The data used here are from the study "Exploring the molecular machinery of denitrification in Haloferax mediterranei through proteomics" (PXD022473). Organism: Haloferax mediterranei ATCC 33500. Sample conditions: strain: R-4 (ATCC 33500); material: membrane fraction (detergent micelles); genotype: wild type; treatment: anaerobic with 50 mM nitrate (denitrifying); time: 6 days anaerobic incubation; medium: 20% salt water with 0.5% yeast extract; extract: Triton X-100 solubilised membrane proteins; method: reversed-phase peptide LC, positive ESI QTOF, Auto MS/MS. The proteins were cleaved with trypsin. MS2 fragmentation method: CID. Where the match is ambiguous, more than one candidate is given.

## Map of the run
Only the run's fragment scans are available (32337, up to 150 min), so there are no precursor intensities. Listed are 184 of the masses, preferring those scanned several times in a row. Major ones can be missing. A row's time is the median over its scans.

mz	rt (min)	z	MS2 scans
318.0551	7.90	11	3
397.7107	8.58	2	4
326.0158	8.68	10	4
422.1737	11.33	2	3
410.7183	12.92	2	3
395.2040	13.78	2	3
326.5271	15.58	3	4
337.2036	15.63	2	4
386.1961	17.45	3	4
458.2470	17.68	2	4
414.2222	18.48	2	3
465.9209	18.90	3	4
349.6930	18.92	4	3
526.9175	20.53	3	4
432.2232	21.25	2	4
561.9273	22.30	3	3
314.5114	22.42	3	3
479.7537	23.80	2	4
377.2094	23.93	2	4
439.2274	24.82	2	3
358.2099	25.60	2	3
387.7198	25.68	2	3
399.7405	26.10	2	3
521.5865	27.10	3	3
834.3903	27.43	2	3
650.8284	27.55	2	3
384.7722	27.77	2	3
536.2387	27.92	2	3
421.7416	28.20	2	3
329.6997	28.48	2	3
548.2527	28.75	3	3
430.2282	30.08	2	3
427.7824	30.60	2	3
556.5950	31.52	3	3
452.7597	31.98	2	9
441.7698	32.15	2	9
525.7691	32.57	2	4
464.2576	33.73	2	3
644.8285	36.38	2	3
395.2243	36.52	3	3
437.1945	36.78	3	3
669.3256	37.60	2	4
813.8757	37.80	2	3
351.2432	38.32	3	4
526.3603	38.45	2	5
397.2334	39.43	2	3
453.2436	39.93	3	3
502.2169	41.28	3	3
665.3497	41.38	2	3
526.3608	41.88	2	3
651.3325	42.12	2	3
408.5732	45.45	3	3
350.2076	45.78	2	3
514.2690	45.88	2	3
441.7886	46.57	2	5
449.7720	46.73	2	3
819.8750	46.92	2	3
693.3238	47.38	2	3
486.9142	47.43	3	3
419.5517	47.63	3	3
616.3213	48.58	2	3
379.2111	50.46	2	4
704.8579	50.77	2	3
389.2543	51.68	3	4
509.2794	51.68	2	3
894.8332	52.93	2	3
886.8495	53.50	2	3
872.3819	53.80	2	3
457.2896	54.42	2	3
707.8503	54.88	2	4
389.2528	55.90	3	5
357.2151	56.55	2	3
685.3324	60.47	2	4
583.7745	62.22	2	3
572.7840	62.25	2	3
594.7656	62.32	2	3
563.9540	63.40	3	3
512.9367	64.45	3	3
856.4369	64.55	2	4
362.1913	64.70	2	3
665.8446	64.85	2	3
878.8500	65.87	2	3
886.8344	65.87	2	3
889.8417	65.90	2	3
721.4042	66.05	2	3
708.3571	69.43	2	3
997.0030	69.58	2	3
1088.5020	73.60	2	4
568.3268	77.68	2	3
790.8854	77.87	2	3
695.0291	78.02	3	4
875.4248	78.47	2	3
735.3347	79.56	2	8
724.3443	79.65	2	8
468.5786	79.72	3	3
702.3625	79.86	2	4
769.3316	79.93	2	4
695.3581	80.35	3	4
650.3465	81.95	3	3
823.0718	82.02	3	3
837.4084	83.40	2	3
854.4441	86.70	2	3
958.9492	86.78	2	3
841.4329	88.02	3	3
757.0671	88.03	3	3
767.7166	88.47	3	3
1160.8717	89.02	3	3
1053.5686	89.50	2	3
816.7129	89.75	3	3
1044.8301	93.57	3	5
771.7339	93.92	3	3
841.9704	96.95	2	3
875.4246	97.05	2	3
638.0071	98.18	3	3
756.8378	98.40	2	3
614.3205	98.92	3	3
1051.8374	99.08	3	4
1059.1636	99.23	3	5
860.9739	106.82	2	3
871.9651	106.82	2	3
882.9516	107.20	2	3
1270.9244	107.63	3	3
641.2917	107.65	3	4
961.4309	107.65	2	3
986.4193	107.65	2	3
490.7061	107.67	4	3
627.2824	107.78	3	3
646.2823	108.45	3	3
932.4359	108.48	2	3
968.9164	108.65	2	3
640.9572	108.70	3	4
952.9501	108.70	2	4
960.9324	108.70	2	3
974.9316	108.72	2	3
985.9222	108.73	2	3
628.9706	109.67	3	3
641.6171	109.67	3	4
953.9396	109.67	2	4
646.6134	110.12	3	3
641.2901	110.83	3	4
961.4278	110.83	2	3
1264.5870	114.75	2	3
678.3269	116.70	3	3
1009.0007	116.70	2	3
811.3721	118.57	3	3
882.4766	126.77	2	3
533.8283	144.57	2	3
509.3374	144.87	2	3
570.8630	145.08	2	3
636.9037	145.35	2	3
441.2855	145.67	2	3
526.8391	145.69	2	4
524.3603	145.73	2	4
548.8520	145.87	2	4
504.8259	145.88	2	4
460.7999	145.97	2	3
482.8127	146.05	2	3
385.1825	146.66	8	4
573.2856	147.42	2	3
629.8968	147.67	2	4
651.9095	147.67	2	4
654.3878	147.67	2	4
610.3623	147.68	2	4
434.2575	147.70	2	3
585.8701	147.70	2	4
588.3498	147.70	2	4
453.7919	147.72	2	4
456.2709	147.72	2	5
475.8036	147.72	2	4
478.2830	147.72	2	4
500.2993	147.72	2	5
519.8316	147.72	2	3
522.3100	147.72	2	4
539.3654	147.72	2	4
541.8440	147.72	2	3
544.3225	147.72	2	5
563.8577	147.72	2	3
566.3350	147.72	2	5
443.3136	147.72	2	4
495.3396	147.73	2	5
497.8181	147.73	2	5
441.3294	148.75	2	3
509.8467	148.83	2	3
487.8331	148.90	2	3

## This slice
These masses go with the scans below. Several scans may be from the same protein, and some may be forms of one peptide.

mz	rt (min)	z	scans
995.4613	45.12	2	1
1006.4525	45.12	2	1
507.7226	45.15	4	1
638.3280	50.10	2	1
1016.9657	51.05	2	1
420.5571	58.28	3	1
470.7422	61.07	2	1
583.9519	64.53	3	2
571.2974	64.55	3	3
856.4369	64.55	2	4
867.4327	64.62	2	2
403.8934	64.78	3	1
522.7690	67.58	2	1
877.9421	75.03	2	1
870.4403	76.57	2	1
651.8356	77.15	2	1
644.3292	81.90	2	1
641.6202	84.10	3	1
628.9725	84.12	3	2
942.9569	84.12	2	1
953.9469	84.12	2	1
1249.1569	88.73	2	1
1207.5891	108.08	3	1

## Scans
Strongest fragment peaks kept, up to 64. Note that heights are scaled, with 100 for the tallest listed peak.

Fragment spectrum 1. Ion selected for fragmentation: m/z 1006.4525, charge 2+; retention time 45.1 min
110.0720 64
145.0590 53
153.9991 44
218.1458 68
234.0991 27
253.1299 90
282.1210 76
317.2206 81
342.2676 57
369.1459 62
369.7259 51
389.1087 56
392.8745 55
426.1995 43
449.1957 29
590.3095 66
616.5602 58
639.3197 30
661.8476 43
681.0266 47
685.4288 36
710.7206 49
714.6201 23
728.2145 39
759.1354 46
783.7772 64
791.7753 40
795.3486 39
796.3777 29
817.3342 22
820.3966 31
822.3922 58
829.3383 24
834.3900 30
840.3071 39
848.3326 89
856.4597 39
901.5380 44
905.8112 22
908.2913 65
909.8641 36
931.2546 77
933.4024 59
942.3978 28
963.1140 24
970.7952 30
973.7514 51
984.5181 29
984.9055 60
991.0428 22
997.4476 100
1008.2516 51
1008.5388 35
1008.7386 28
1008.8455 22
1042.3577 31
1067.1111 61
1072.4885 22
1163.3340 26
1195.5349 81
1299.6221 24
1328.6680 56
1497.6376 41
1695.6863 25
Peptide: GSHSPTLDFQNDTSGEVAK with a sodium ion in place of a proton (+21.982 Da) (unlocalised) - 0.90
Protein: ABC transporter substrate-binding protein (oppA, I3R270)
Explained peaks: 110.0720 imm H, 145.0590 b2, 218.1458 y2, 282.1210 b3, 317.2206 y3, 369.1459 b4, 590.3095 y6, 795.3486 b8, 822.3922 y15(2+), 848.3326 b16(2+), 933.4024 b18(2+), 942.3978 y9, 997.4476 p-18(2+), 1695.6863 b16

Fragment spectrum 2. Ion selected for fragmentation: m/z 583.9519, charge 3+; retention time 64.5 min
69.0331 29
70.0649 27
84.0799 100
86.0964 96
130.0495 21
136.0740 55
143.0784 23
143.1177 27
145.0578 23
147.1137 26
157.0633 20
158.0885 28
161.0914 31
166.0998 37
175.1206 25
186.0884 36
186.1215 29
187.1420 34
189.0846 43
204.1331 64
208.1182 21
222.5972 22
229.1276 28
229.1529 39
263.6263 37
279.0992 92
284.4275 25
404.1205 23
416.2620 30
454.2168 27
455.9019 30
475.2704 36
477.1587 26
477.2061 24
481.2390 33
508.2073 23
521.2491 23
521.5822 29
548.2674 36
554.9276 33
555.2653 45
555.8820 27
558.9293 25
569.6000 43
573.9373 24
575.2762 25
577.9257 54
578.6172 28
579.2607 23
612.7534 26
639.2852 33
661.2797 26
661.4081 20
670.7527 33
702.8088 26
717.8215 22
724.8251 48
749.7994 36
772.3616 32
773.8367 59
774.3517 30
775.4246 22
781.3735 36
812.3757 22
Peptide: unknown

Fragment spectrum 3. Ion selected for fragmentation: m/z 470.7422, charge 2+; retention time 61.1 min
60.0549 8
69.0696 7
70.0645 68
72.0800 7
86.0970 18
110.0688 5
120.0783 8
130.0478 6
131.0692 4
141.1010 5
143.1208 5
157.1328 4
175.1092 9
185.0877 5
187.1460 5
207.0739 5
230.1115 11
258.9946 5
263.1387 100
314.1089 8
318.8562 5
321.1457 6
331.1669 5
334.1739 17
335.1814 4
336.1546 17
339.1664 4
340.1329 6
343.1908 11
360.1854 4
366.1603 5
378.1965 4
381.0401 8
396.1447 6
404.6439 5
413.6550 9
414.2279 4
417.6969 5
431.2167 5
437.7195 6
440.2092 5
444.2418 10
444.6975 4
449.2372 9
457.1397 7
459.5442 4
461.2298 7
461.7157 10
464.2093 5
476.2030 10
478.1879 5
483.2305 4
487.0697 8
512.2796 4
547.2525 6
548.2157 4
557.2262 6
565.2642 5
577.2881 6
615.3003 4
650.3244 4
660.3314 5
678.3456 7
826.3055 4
Peptide: LTQTYAPF - 0.90
Protein: ABC transporter substrate-binding protein (oppA, I3R270)
Explained peaks: 70.0645 imm P, 86.0970 imm L/I, 120.0783 imm F, 187.1460 a2, 230.1115 internal TQ, 263.1387 y2, 334.1739 y3, 336.1546 internal TYA, 343.1908 b3, 444.2418 b4, 464.2093 internal QTYA, 660.3314 b6-18, 678.3456 b6

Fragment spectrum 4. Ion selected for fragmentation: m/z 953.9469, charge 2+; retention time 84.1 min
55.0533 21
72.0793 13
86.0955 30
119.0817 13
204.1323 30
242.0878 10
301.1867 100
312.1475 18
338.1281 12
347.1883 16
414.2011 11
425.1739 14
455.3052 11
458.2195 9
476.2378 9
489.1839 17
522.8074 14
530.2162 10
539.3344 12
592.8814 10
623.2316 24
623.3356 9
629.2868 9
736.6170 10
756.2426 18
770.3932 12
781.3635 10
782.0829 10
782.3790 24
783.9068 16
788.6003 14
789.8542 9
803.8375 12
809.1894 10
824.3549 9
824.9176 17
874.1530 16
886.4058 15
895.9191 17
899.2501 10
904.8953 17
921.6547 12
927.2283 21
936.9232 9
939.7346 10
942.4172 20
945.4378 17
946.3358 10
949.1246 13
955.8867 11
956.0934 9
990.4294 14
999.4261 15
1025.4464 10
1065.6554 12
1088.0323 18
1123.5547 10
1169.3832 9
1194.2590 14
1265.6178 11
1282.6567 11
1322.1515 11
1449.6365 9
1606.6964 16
Peptide: unknown

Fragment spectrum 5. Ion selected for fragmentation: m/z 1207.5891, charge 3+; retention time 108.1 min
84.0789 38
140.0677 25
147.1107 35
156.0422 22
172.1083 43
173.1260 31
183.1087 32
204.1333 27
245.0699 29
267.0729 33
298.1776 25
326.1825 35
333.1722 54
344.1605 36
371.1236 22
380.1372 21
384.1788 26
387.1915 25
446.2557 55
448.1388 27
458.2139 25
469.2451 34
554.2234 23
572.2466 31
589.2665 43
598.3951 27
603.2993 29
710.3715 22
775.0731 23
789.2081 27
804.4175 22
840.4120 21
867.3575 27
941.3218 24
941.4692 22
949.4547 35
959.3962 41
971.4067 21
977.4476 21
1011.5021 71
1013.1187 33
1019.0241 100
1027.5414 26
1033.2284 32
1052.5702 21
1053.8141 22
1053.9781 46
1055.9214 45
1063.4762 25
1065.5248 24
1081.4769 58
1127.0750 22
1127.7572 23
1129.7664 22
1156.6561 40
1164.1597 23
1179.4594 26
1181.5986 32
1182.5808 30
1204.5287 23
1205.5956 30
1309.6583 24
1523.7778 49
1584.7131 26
Peptide: VTEQMYDTLINFEPGK[Carbamyl]STLTQGLATEYTLEGK - 0.40
Protein: ABC transporter substrate-binding protein (oppA, I3R270), if the peptide is right
Explained peaks: 84.0789 imm K-17, 147.1107 y1, 173.1260 a2, 183.1087 b2-18, 204.1333 y2, 326.1825 internal PGK[Carbamyl], 333.1722 y3, 446.2557 y4, 458.2139 b4, 572.2466 b5-17, 589.2665 b5, 710.3715 y6, 804.4175 y15-17(2+), 867.3575 b7, 1011.5021 y9, 1019.0241 y19(2+), 1063.4762 b9-18, 1081.4769 b9, 1181.5986 y11, 1205.5956 y22-17(2+), 1309.6583 y12, 1523.7778 y14, 1584.7131 b13

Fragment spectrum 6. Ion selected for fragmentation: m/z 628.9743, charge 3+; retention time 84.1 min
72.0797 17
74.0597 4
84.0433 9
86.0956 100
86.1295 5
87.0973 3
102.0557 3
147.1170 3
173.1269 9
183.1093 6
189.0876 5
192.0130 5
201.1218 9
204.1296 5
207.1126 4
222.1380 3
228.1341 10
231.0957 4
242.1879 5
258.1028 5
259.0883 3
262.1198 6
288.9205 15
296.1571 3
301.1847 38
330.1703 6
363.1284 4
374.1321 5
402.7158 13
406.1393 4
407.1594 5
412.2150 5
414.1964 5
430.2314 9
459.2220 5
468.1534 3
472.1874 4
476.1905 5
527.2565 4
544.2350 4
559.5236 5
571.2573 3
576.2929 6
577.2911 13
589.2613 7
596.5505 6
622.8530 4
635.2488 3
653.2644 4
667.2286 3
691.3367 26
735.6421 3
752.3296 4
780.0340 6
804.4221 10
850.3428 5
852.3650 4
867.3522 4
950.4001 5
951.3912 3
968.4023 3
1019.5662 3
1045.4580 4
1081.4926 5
Peptide: VTEQMYDTLINFEPGK - 0.99
Protein: ABC transporter substrate-binding protein (oppA, I3R270)
Explained peaks: 72.0797 imm V, 74.0597 y1(2+), 84.0433 imm E-18, 86.0956 imm L/I, 102.0557 imm E, 173.1269 a2, 183.1093 b2-18, 201.1218 b2, 228.1341 internal IN, 231.0957 internal TE, 262.1198 internal NF, 301.1847 y3, 330.1703 b3, 402.7158 y7(2+), 412.2150 y4-18, 430.2314 y4, 571.2573 b5-18, 577.2911 y5, 589.2613 b5, 691.3367 y6, 752.3296 b6, 804.4221 y7, 850.3428 b7-17, 867.3522 b7, 950.4001 b8-18, 951.3912 b8-17, 968.4023 b8, 1081.4926 b9

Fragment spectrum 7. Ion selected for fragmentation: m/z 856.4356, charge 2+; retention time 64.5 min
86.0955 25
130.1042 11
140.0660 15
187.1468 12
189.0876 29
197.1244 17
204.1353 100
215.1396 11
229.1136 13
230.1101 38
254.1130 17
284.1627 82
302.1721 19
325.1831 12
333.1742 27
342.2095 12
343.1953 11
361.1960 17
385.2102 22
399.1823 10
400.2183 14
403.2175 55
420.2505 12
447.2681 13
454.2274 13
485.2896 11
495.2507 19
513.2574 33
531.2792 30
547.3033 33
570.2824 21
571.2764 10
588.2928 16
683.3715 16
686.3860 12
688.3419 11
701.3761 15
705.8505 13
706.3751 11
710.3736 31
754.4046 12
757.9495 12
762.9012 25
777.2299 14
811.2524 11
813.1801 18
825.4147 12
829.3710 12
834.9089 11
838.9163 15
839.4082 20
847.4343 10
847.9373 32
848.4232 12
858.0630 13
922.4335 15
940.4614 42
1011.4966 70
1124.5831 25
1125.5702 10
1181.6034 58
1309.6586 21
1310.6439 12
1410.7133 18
Peptide: STLTQGLATEYTLEGK - 0.90
Protein: ABC transporter substrate-binding protein (oppA, I3R270)
Explained peaks: 86.0955 imm L/I, 189.0876 b2, 204.1353 y2, 215.1396 internal TL, 284.1627 b3-18, 302.1721 b3, 333.1742 y3, 343.1953 internal LTQ, 385.2102 b4-18, 400.2183 internal LTQG, 403.2175 b4, 513.2574 b5-18, 531.2792 b5, 547.3033 y5, 570.2824 b6-18, 571.2764 b6-17, 588.2928 b6, 683.3715 b7-18, 701.3761 b7, 705.8505 y13(2+), 710.3736 y6, 754.4046 b8-18, 839.4082 y7, 847.4343 p-18(2+), 847.9373 p-17(2+), 922.4335 y8-18, 940.4614 y8, 1011.4966 y9, 1124.5831 y10, 1181.6034 y11, 1309.6586 y12, 1410.7133 y13

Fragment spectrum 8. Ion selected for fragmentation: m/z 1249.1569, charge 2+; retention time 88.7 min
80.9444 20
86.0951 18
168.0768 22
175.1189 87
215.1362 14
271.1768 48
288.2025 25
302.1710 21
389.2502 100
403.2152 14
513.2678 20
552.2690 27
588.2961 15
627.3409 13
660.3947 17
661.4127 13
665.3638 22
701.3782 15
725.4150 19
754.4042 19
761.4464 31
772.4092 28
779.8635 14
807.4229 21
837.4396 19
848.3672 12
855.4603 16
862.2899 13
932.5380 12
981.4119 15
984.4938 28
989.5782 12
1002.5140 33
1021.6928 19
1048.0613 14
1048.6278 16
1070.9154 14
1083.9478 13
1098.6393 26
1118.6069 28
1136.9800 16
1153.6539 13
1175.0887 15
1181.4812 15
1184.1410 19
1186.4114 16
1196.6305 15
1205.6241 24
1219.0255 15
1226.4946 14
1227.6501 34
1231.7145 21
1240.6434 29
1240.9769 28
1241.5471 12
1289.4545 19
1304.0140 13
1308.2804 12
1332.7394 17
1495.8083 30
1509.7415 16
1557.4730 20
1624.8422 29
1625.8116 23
Against scan 7, the neutral mass is about 785.44 Da heavier. The peaks in common include scan 7's b3, b4, b6 and b7. Moved by the same mass: that scan's y2 to 989.5782 (y9 here), y3 to 1118.6069 (y10 here), y5 to 1332.7394 (y12 here), y6 to 1495.8083 (y13 here), y7 to 1624.8422 (y14 here).
Peptide: STLTQGLATEYTLEGK[Carbamyl]TASITLR - 0.90
Protein: ABC transporter substrate-binding protein (oppA, I3R270)
Explained peaks: 86.0951 imm L/I, 175.1189 y1, 215.1362 internal TL, 271.1768 y2-17, 288.2025 y2, 302.1710 b3, 389.2502 y3, 403.2152 b4, 513.2678 b5-18, 588.2961 b6, 660.3947 y6, 701.3782 b7, 754.4042 b8-18, 761.4464 y7, 772.4092 b8, 855.4603 b9-18, 932.5380 y8, 984.4938 b10-18, 989.5782 y9, 1002.5140 b10, 1048.0613 y19(2+), 1118.6069 y10, 1196.6305 y22-18(2+), 1205.6241 y22(2+), 1231.7145 y11, 1240.6434 p-17(2+), 1332.7394 y12, 1495.8083 y13, 1624.8422 y14

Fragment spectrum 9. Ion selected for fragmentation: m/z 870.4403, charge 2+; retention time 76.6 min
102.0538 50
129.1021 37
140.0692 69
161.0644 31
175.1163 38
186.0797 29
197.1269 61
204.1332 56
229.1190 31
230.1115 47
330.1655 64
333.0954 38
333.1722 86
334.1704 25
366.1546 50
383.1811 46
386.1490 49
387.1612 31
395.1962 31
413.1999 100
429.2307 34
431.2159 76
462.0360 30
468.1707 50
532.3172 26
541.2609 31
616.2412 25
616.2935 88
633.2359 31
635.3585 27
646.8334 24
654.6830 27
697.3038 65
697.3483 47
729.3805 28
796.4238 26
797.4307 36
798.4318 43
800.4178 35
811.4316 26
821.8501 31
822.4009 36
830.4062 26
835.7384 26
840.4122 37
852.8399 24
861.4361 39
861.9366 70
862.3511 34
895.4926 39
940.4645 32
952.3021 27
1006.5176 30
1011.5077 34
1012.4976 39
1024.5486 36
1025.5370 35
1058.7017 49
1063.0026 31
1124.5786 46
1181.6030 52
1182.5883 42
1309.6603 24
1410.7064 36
Against scan 7, the neutral mass is about 28.01 Da heavier. The peaks in common include scan 7's y2, y3, y8, y9, y10, y11, y12 and y13. Moved by the same mass: that scan's b4 to 431.2159, b6 to 616.2935, b7 to 729.3805.
Peptide: [Formyl]-STLTQGLATEYTLEGK - 0.65; or S[Formyl]TLTQGLATEYTLEGK - 0.20; or ST[Formyl]LTQGLATEYTLEGK - 0.05
Positional isomers that this scan does not fully resolve.
Protein: ABC transporter substrate-binding protein (oppA, I3R270)
Explained peaks under the best match: 102.0538 imm E, 129.1021 y1-18, 204.1332 y2, 230.1115 internal TQ, 330.1655 b3, 333.1722 y3, 413.1999 b4-18, 429.2307 y4-17, 431.2159 b4, 541.2609 b5-18, 616.2935 b6, 646.8334 y12-17(2+), 697.3483 y13-17(2+), 729.3805 b7, 800.4178 b8, 822.4009 y7-17, 861.4361 p-18(2+), 861.9366 p-17(2+), 940.4645 y8, 1011.5077 y9, 1012.4976 b10-18, 1124.5786 y10, 1181.6030 y11, 1309.6603 y12, 1410.7064 y13

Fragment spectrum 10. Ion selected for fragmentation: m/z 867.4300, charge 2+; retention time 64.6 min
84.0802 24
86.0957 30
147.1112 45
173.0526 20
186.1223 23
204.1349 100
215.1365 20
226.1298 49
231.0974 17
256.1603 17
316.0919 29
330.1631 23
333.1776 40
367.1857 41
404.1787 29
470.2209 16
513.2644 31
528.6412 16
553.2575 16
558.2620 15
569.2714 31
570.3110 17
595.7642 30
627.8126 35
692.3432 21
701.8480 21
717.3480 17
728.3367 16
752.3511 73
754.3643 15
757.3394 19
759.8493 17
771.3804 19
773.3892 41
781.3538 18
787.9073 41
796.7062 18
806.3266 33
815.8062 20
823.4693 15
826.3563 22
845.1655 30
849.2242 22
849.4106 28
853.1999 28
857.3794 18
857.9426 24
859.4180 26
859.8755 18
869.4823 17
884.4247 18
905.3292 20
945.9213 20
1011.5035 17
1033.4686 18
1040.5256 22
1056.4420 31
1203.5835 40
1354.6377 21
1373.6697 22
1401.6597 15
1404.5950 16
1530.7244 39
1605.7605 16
Peptide: unknown

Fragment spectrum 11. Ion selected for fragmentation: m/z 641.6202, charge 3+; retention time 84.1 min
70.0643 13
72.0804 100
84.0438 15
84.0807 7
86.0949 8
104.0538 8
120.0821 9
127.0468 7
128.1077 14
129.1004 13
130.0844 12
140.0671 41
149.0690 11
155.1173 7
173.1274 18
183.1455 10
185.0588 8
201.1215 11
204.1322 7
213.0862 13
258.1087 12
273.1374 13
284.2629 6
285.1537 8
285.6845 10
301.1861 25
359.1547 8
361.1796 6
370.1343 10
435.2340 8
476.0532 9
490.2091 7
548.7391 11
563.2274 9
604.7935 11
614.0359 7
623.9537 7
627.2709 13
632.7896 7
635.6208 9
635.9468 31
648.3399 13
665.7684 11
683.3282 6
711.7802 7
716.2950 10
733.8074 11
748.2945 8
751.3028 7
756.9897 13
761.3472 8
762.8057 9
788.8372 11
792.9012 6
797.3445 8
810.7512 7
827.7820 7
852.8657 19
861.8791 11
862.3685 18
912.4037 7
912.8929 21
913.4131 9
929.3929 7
Peptide: not identified

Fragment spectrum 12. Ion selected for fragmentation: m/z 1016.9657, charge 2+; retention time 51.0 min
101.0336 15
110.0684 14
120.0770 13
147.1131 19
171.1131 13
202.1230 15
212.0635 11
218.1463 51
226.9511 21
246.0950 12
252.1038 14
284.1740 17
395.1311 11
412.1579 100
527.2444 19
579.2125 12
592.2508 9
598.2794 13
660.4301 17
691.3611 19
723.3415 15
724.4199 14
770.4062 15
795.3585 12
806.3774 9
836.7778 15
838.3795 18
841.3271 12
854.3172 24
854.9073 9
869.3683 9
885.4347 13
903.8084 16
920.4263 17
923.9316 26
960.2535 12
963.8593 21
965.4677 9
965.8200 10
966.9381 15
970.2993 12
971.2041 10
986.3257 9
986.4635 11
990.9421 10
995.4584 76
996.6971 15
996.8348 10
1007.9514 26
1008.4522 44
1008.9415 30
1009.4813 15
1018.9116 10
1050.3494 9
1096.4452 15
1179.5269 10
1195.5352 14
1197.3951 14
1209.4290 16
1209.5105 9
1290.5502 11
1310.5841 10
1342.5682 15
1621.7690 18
Peptide: [Carbamyl]-GSHSPTLDFQNDTSGEVAK - 0.80
Protein: ABC transporter substrate-binding protein (oppA, I3R270), if the peptide is right
Explained peaks: 101.0336 b1, 110.0684 imm H, 147.1131 y1, 171.1131 internal VA, 218.1463 y2, 412.1579 b4, 592.2508 b6-18, 598.2794 y11(2+), 691.3611 y7, 723.3415 b7, 806.3774 y8, 838.3795 b8, 854.9073 y16(2+), 920.4263 y9, 966.9381 y18(2+), 1007.9514 p-18(2+), 1008.4522 p-17(2+), 1195.5352 y11, 1209.5105 b11-18, 1310.5841 y12, 1342.5682 b12, 1621.7690 y15

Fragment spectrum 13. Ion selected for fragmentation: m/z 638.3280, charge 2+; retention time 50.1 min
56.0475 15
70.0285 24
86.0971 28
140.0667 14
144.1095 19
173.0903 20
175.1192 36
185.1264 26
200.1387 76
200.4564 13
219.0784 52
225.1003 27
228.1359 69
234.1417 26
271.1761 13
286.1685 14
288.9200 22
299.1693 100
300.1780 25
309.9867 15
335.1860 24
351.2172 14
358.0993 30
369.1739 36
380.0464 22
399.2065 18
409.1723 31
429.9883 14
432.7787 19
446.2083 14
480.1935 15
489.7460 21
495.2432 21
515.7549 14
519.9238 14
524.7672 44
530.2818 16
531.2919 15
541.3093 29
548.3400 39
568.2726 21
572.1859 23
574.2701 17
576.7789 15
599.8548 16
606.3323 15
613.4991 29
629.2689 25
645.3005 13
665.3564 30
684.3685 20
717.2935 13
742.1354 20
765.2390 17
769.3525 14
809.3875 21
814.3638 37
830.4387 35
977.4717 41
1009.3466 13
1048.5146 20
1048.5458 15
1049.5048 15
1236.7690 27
Peptide: NLAM[Oxidation]FAAAVHSK - 0.90
Protein: ABC transporter substrate-binding protein (oppA, I3R270)
Explained peaks: 86.0971 imm L/I, 200.1387 a2, 228.1359 b2, 234.1417 y2, 271.1761 a3, 299.1693 b3, 446.2083 b4, 515.7549 y10-18(2+), 524.7672 y10(2+), 541.3093 y5, 665.3564 y7-18, 830.4387 y8, 977.4717 y9, 1048.5146 y10

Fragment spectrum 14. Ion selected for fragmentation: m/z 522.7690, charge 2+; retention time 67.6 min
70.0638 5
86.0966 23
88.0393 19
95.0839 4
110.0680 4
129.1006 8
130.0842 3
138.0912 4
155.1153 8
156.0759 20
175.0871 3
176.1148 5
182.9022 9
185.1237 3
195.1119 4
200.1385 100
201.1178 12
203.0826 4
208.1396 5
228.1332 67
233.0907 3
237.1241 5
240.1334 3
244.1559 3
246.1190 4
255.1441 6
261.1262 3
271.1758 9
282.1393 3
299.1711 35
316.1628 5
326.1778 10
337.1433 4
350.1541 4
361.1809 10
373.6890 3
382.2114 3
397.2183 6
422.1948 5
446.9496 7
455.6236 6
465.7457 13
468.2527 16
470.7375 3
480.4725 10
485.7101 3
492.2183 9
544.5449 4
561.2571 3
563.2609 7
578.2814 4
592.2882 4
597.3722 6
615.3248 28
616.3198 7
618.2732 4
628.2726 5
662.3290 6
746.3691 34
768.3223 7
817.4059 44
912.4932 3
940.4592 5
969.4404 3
Against scan 13, this peptide measures about 231.12 Da lighter. The peaks in common include that scan's b2 and b3. Shifted by that mass: scan 13's y9 to 746.3691 (y7 here), y10 to 817.4059 (y8 here).
Peptide: NLAMFAAAVH - 0.99
Protein: ABC transporter substrate-binding protein (oppA, I3R270)
Explained peaks: 86.0966 imm L/I, 156.0759 y1, 200.1385 a2, 203.0826 internal AM, 228.1332 b2, 255.1441 y2, 271.1758 a3, 282.1393 b3-17, 299.1711 b3, 326.1778 y3, 350.1541 internal AMF, 373.6890 y7(2+), 397.2183 y4, 465.7457 y9(2+), 468.2527 y5, 615.3248 y6, 746.3691 y7, 817.4059 y8

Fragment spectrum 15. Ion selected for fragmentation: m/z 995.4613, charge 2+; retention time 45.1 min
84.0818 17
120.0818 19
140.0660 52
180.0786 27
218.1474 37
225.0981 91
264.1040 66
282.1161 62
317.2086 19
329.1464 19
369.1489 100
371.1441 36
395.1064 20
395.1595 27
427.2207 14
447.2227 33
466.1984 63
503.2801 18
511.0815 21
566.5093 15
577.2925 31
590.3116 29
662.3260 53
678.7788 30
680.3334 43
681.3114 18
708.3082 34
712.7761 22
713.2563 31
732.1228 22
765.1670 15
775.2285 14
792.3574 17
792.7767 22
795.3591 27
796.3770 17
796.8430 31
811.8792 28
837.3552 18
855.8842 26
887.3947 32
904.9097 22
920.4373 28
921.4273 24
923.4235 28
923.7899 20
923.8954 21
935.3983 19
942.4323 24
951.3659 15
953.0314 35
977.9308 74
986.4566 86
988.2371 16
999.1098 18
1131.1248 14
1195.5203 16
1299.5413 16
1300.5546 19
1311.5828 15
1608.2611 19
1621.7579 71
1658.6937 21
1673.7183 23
Relative to scan 1, the neutral mass is about 21.98 Da lighter. Recurring here: scan 1's b3, b4, b8, y2 and y6. Moved by the same mass, divided by the ion's charge: scan 1's b16 to 1673.7183, b16(2+) to 837.3552.
Peptide: GSHSPTLDFQNDTSGEVAK - 0.99
Protein: ABC transporter substrate-binding protein (oppA, I3R270)
Explained peaks: 84.0818 imm K-17, 120.0818 imm F, 218.1474 y2, 225.0981 internal SH, 264.1040 b3-18, 282.1161 b3, 369.1489 b4, 466.1984 b5, 503.2801 y5, 590.3116 y6, 662.3260 b7-18, 680.3334 b7, 795.3591 b8, 837.3552 b16(2+), 920.4373 y9, 923.4235 y17(2+), 942.4323 b9, 986.4566 p-18(2+), 1299.5413 b12, 1300.5546 b12+i, 1621.7579 y15, 1673.7183 b16

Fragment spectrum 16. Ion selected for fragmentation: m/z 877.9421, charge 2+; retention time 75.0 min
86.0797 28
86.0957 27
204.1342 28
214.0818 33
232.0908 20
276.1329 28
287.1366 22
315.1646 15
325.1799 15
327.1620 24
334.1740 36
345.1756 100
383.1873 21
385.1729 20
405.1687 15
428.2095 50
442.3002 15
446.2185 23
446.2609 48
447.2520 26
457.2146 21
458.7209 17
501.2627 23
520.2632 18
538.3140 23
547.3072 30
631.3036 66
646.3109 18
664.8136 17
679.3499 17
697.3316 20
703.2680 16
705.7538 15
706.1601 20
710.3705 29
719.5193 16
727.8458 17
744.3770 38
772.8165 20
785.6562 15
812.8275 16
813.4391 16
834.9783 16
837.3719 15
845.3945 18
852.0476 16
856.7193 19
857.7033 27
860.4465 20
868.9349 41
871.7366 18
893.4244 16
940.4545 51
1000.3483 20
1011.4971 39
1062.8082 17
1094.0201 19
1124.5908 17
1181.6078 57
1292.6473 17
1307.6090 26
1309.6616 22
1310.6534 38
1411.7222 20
Relative to scan 7, this peptide measures about 43.01 Da heavier. The peaks in common include scan 7's y2, y5, y6, y8, y9, y10, y11 and y12. Moved by the same mass: scan 7's b3 to 345.1756, b6 to 631.3036.
Peptide: [Carbamyl]-STLTQGLATEYTLEGK - 0.90
Protein: ABC transporter substrate-binding protein (oppA, I3R270)
Explained peaks: 86.0957 imm L/I, 204.1342 y2, 214.0818 b2-18, 232.0908 b2, 287.1366 internal TQG, 315.1646 y3-18, 327.1620 b3-18, 345.1756 b3, 428.2095 b4-18, 446.2185 b4, 446.2609 y4, 547.3072 y5, 631.3036 b6, 710.3705 y6, 868.9349 p-18(2+), 940.4545 y8, 1011.4971 y9, 1124.5908 y10, 1181.6078 y11, 1292.6473 y12-17, 1309.6616 y12

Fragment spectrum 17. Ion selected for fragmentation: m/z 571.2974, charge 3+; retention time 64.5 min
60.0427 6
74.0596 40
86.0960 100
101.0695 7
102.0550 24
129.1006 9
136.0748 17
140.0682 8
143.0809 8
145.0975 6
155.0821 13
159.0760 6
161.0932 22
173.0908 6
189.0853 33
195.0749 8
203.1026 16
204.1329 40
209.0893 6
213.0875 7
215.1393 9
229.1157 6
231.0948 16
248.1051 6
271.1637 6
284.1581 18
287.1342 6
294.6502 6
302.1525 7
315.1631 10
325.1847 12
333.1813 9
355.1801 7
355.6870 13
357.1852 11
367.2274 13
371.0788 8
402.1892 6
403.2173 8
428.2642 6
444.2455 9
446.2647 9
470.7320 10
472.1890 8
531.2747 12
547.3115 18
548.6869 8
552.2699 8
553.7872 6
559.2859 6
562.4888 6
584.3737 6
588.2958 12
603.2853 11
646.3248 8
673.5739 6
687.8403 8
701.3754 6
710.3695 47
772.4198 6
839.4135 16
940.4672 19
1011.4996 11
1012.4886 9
The same neutral mass as scan 7, at another charge and at about the same time. Recurring here: that scan's b7, y2, y3, y5, y6, y7, y8 and y9.
Peptide: STLTQGLATEYTLEGK - 0.99
Protein: ABC transporter substrate-binding protein (oppA, I3R270)
Explained peaks: 74.0596 y1(2+), 86.0960 imm L/I, 101.0695 imm Q, 102.0550 imm E, 129.1006 y1-18, 136.0748 imm Y, 145.0975 internal AT-28, 155.0821 internal AT-18, 161.0932 a2, 173.0908 internal AT, 189.0853 b2, 203.1026 internal TE-28, 204.1329 y2, 213.0875 internal TE-18, 215.1393 internal TL, 231.0948 internal TE, 284.1581 b3-18, 287.1342 internal TQG, 315.1631 y3-18, 333.1813 y3, 355.6870 y6(2+), 403.2173 b4, 444.2455 internal TLTQ, 446.2647 y4, 470.7320 y8(2+), 531.2747 b5, 547.3115 y5, 553.7872 y10-18(2+), 588.2958 b6, 646.3248 y12-18(2+), 701.3754 b7, 710.3695 y6, 772.4198 b8, 839.4135 y7, 940.4672 y8, 1011.4996 y9

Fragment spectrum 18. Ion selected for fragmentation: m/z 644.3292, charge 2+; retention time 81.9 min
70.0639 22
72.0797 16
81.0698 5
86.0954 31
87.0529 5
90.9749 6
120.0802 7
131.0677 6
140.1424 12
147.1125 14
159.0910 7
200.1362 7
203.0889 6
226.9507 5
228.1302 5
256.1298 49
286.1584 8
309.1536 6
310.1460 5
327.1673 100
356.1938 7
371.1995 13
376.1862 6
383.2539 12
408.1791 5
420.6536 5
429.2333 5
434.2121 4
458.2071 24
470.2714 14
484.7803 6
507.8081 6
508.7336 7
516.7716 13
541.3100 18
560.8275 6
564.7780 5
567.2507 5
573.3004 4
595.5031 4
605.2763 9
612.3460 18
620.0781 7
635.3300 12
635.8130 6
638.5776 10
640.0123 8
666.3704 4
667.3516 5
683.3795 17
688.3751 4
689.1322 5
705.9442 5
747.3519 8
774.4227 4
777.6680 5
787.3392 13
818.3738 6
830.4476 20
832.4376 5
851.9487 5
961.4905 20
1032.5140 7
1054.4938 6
Against scan 13, the neutral mass is about 12.00 Da heavier. Shared peaks include that scan's y5 and y8. Moved by the same mass: that scan's b4 to 458.2071.
Peptide: [Formyl]-NLAMFAAAVHSK - 0.90
Protein: ABC transporter substrate-binding protein (oppA, I3R270)
Explained peaks: 72.0797 imm V, 86.0954 imm L/I, 120.0802 imm F, 147.1125 y1, 228.1302 a2, 256.1298 b2, 309.1536 b3-18, 327.1673 b3, 371.1995 y3, 458.2071 b4, 470.2714 y4, 516.7716 y10(2+), 541.3100 y5, 573.3004 y11(2+), 605.2763 b5, 612.3460 y6, 635.3300 p-18(2+), 635.8130 p-17(2+), 683.3795 y7, 747.3519 b7, 818.3738 b8, 830.4476 y8, 961.4905 y9, 1032.5140 y10, 1054.4938 b10

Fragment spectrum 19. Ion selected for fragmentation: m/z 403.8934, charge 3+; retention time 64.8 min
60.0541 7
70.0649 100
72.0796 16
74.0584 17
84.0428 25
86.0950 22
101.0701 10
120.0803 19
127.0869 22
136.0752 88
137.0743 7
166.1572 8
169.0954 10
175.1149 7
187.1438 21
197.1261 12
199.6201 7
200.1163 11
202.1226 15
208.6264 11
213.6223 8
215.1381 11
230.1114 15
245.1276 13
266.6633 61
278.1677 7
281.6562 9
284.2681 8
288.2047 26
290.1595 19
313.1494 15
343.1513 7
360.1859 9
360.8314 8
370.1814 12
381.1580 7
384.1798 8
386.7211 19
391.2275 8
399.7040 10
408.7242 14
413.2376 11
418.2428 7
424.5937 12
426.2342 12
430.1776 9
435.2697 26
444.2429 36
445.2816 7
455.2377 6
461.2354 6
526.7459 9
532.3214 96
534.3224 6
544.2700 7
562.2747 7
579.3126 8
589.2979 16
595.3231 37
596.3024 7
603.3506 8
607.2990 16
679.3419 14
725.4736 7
Against scan 3, this peptide measures about 269.19 Da heavier. Recurring here: scan 3's b4. Moved by the same mass: that scan's y2 to 532.3214 (y4 here), y3 to 603.3506 (y5 here).
Peptide: LTQTYAPFLR - 0.99
Protein: ABC transporter substrate-binding protein (oppA, I3R270)
Explained peaks: 70.0649 imm P, 74.0584 imm T, 84.0428 imm Q-17, 86.0950 imm L/I, 101.0701 imm Q, 120.0803 imm F, 136.0752 imm Y, 169.0954 internal AP, 175.1149 y1, 187.1438 a2, 197.1261 b2-18, 215.1381 b2, 230.1114 internal TQ, 245.1276 internal PF, 266.6633 y4(2+), 288.2047 y2, 418.2428 y3-17, 426.2342 b4-18, 435.2697 y3, 444.2429 b4, 532.3214 y4, 579.3126 a5, 589.2979 b5-18, 603.3506 y5, 607.2990 b5

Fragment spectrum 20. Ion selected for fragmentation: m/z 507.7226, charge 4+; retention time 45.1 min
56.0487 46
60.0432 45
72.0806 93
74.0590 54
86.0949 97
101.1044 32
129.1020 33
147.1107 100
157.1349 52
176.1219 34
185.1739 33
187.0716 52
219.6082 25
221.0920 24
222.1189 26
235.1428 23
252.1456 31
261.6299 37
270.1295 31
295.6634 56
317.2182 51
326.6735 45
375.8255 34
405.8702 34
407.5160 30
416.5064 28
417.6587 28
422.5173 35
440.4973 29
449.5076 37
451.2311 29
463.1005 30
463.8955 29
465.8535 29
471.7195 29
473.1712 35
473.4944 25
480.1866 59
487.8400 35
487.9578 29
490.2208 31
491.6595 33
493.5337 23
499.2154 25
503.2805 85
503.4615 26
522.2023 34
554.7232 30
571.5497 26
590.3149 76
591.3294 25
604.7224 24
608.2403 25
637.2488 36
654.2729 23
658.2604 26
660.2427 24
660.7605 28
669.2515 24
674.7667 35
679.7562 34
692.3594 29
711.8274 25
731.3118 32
Peptide: GSHSPTLDFQNDTSGEVAK and a potassium ion in place of a proton (+37.956 Da), position not fixed by the fragments - 0.40
Protein: ABC transporter substrate-binding protein (oppA, I3R270), if the peptide is right
Explained peaks: 60.0432 imm S, 72.0806 imm V, 74.0590 y1(2+), 86.0949 imm L/I, 129.1020 y1-18, 147.1107 y1, 252.1456 y5(2+), 295.6634 y6(2+), 317.2182 y3, 503.2805 y5, 503.4615 p-17(4+), 554.7232 b10(2+), 590.3149 y6, 660.2427 b12-18(2+), 660.7605 b12-17(2+), 669.2515 b12(2+), 674.7667 y12(2+), 731.3118 y13(2+)

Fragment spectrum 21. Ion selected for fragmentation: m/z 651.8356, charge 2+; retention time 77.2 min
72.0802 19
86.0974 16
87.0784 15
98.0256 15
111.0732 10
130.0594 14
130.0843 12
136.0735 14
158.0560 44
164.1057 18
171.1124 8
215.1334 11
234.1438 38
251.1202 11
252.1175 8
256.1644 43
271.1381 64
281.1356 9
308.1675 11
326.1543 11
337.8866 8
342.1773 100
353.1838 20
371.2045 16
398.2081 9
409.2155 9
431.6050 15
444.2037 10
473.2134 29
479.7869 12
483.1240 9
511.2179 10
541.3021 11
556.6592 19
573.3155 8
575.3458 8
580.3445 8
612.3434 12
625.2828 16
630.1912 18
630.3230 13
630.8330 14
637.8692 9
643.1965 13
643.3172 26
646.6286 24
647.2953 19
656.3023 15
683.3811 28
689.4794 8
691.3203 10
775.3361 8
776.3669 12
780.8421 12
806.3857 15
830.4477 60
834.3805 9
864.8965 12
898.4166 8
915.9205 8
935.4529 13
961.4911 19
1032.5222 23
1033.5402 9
Relative to scan 18, this peptide measures about 15.01 Da heavier. Shared peaks include scan 18's y3, y5, y6, y7, y8, y9 and y10. Shifted by that mass: scan 18's b2 to 271.1381, b3 to 342.1773, b4 to 473.2134.
Peptide: [Carbamyl]-NLAMFAAAVHSK - 0.90
Protein: ABC transporter substrate-binding protein (oppA, I3R270)
Explained peaks: 72.0802 imm V, 86.0974 imm L/I, 130.0594 a1, 130.0843 y1-17, 158.0560 b1, 171.1124 internal AV, 234.1438 y2, 271.1381 b2, 342.1773 b3, 371.2045 y3, 473.2134 b4, 541.3021 y5, 573.3155 y11(2+), 612.3434 y6, 643.3172 p-17(2+), 683.3811 y7, 691.3203 b6, 830.4477 y8, 961.4911 y9, 1032.5222 y10

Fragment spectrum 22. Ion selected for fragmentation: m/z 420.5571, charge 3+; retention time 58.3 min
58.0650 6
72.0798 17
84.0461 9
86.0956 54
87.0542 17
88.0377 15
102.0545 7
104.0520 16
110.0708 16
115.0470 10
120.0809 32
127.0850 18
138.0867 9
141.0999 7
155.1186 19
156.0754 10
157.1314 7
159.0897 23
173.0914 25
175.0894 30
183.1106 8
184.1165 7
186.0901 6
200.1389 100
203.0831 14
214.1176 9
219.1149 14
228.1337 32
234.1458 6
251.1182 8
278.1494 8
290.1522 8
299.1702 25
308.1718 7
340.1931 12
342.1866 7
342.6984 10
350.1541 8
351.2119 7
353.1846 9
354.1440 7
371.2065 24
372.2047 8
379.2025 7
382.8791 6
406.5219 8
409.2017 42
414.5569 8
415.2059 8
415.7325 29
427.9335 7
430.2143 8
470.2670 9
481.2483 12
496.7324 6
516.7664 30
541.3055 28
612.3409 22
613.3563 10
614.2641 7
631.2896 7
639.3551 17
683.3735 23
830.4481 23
Compared with scan 13, the neutral mass is about 15.99 Da lighter. The peaks in common include that scan's b2, b3, y2, y5 and y8. Shifted by that mass, divided by the ion's charge: that scan's b4 to 430.2143, y10(2+) to 516.7664.
Peptide: NLAMFAAAVHSK - 0.99
Protein: ABC transporter substrate-binding protein (oppA, I3R270)
Explained peaks: 72.0798 imm V, 86.0956 imm L/I, 87.0542 a1, 104.0520 imm M, 110.0708 imm H, 120.0809 imm F, 175.0894 internal AM-28, 200.1389 a2, 203.0831 internal AM, 214.1176 internal AAA, 228.1337 b2, 234.1458 y2, 299.1702 b3, 308.1718 internal AVH, 350.1541 internal AMF, 371.2065 y3, 414.5569 p-18(3+), 415.7325 y8(2+), 430.2143 b4, 470.2670 y4, 481.2483 y9(2+), 516.7664 y10(2+), 541.3055 y5, 612.3409 y6, 631.2896 b6-17, 683.3735 y7, 830.4481 y8

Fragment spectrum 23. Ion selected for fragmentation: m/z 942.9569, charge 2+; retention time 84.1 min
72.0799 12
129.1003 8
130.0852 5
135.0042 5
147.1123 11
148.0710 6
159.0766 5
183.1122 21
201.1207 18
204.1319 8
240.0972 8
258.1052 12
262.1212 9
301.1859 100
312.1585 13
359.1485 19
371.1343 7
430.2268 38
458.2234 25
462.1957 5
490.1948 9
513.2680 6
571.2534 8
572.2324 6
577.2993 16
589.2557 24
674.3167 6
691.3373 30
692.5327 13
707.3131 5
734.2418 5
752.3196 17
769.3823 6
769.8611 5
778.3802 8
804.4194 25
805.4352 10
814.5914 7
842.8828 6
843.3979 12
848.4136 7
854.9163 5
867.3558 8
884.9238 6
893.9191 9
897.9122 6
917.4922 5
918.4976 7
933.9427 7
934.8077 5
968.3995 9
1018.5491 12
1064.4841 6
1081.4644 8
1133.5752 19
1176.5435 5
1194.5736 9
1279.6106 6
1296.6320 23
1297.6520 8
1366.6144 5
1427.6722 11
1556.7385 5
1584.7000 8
The same neutral mass as scan 6, in a different charge state and at about the same time. Recurring here: scan 6's b6, b7, b8, y3, y4, y5, y6 and y7.
Peptide: VTEQMYDTLINFEPGK - 0.99
Protein: ABC transporter substrate-binding protein (oppA, I3R270)
Explained peaks: 72.0799 imm V, 129.1003 y1-18, 130.0852 y1-17, 147.1123 y1, 183.1122 b2-18, 201.1207 b2, 204.1319 y2, 240.0972 internal EQ-18, 258.1052 internal EQ, 301.1859 y3, 312.1585 b3-18, 430.2268 y4, 458.2234 b4, 490.1948 internal TEQM, 571.2534 b5-18, 572.2324 b5-17, 577.2993 y5, 589.2557 b5, 674.3167 y6-17, 691.3373 y6, 752.3196 b6, 769.3823 y13-18(2+), 769.8611 y13-17(2+), 778.3802 y13(2+), 804.4194 y7, 842.8828 y14(2+), 867.3558 b7, 884.9238 y15-17(2+), 917.4922 y8, 933.9427 p-18(2+), 968.3995 b8, 1018.5491 y9, 1081.4644 b9, 1133.5752 y10, 1176.5435 b10-18, 1194.5736 b10, 1279.6106 y11-17, 1296.6320 y11, 1427.6722 y12, 1584.7000 b13

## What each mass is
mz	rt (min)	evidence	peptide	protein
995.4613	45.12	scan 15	GSHSPTLDFQNDTSGEVAK	oppA
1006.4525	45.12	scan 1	GSHSPTLDFQNDTSGEVAK plus a sodium ion in place of a proton (+21.982 Da), site not determined	oppA
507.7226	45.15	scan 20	GSHSPTLDFQNDTSGEVAK, carrying a potassium ion in place of a proton (+37.956 Da) at an undetermined site (only a guess)	oppA, if the peptide is right
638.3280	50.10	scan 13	NLAM[Oxidation]FAAAVHSK	oppA
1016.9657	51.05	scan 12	[Carbamyl]-GSHSPTLDFQNDTSGEVAK (uncertain)	oppA, if the peptide is right
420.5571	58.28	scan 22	NLAMFAAAVHSK	oppA
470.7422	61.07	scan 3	LTQTYAPF	oppA
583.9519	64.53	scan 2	unlabelled	-
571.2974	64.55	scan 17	STLTQGLATEYTLEGK	oppA
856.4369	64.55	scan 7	STLTQGLATEYTLEGK	oppA
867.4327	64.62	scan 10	unlabelled	-
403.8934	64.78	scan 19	LTQTYAPFLR	oppA
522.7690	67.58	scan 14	NLAMFAAAVH	oppA
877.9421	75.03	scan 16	[Carbamyl]-STLTQGLATEYTLEGK	oppA
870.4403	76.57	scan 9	[Formyl]-STLTQGLATEYTLEGK (site uncertain)	oppA
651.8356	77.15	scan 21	[Carbamyl]-NLAMFAAAVHSK	oppA
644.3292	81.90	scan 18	[Formyl]-NLAMFAAAVHSK	oppA
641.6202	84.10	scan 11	unlabelled	-
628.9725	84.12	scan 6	VTEQMYDTLINFEPGK	oppA
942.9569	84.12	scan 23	VTEQMYDTLINFEPGK	oppA
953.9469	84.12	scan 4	unlabelled	-
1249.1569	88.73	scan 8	STLTQGLATEYTLEGK[Carbamyl]TASITLR	oppA
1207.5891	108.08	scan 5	VTEQMYDTLINFEPGK[Carbamyl]STLTQGLATEYTLEGK (only a guess)	oppA, if the peptide is right

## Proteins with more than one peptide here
- Scans 1, 3, 6, 7, 8, 9, 13, 14, 15, 16, 17, 18, 19, 21, 22 and 23: 8 peptides of ABC transporter substrate-binding protein (oppA, I3R270). These scans cover residues 69-126 and 190-211 of its 572 residues. Scans 5, 12 and 20 may belong here too.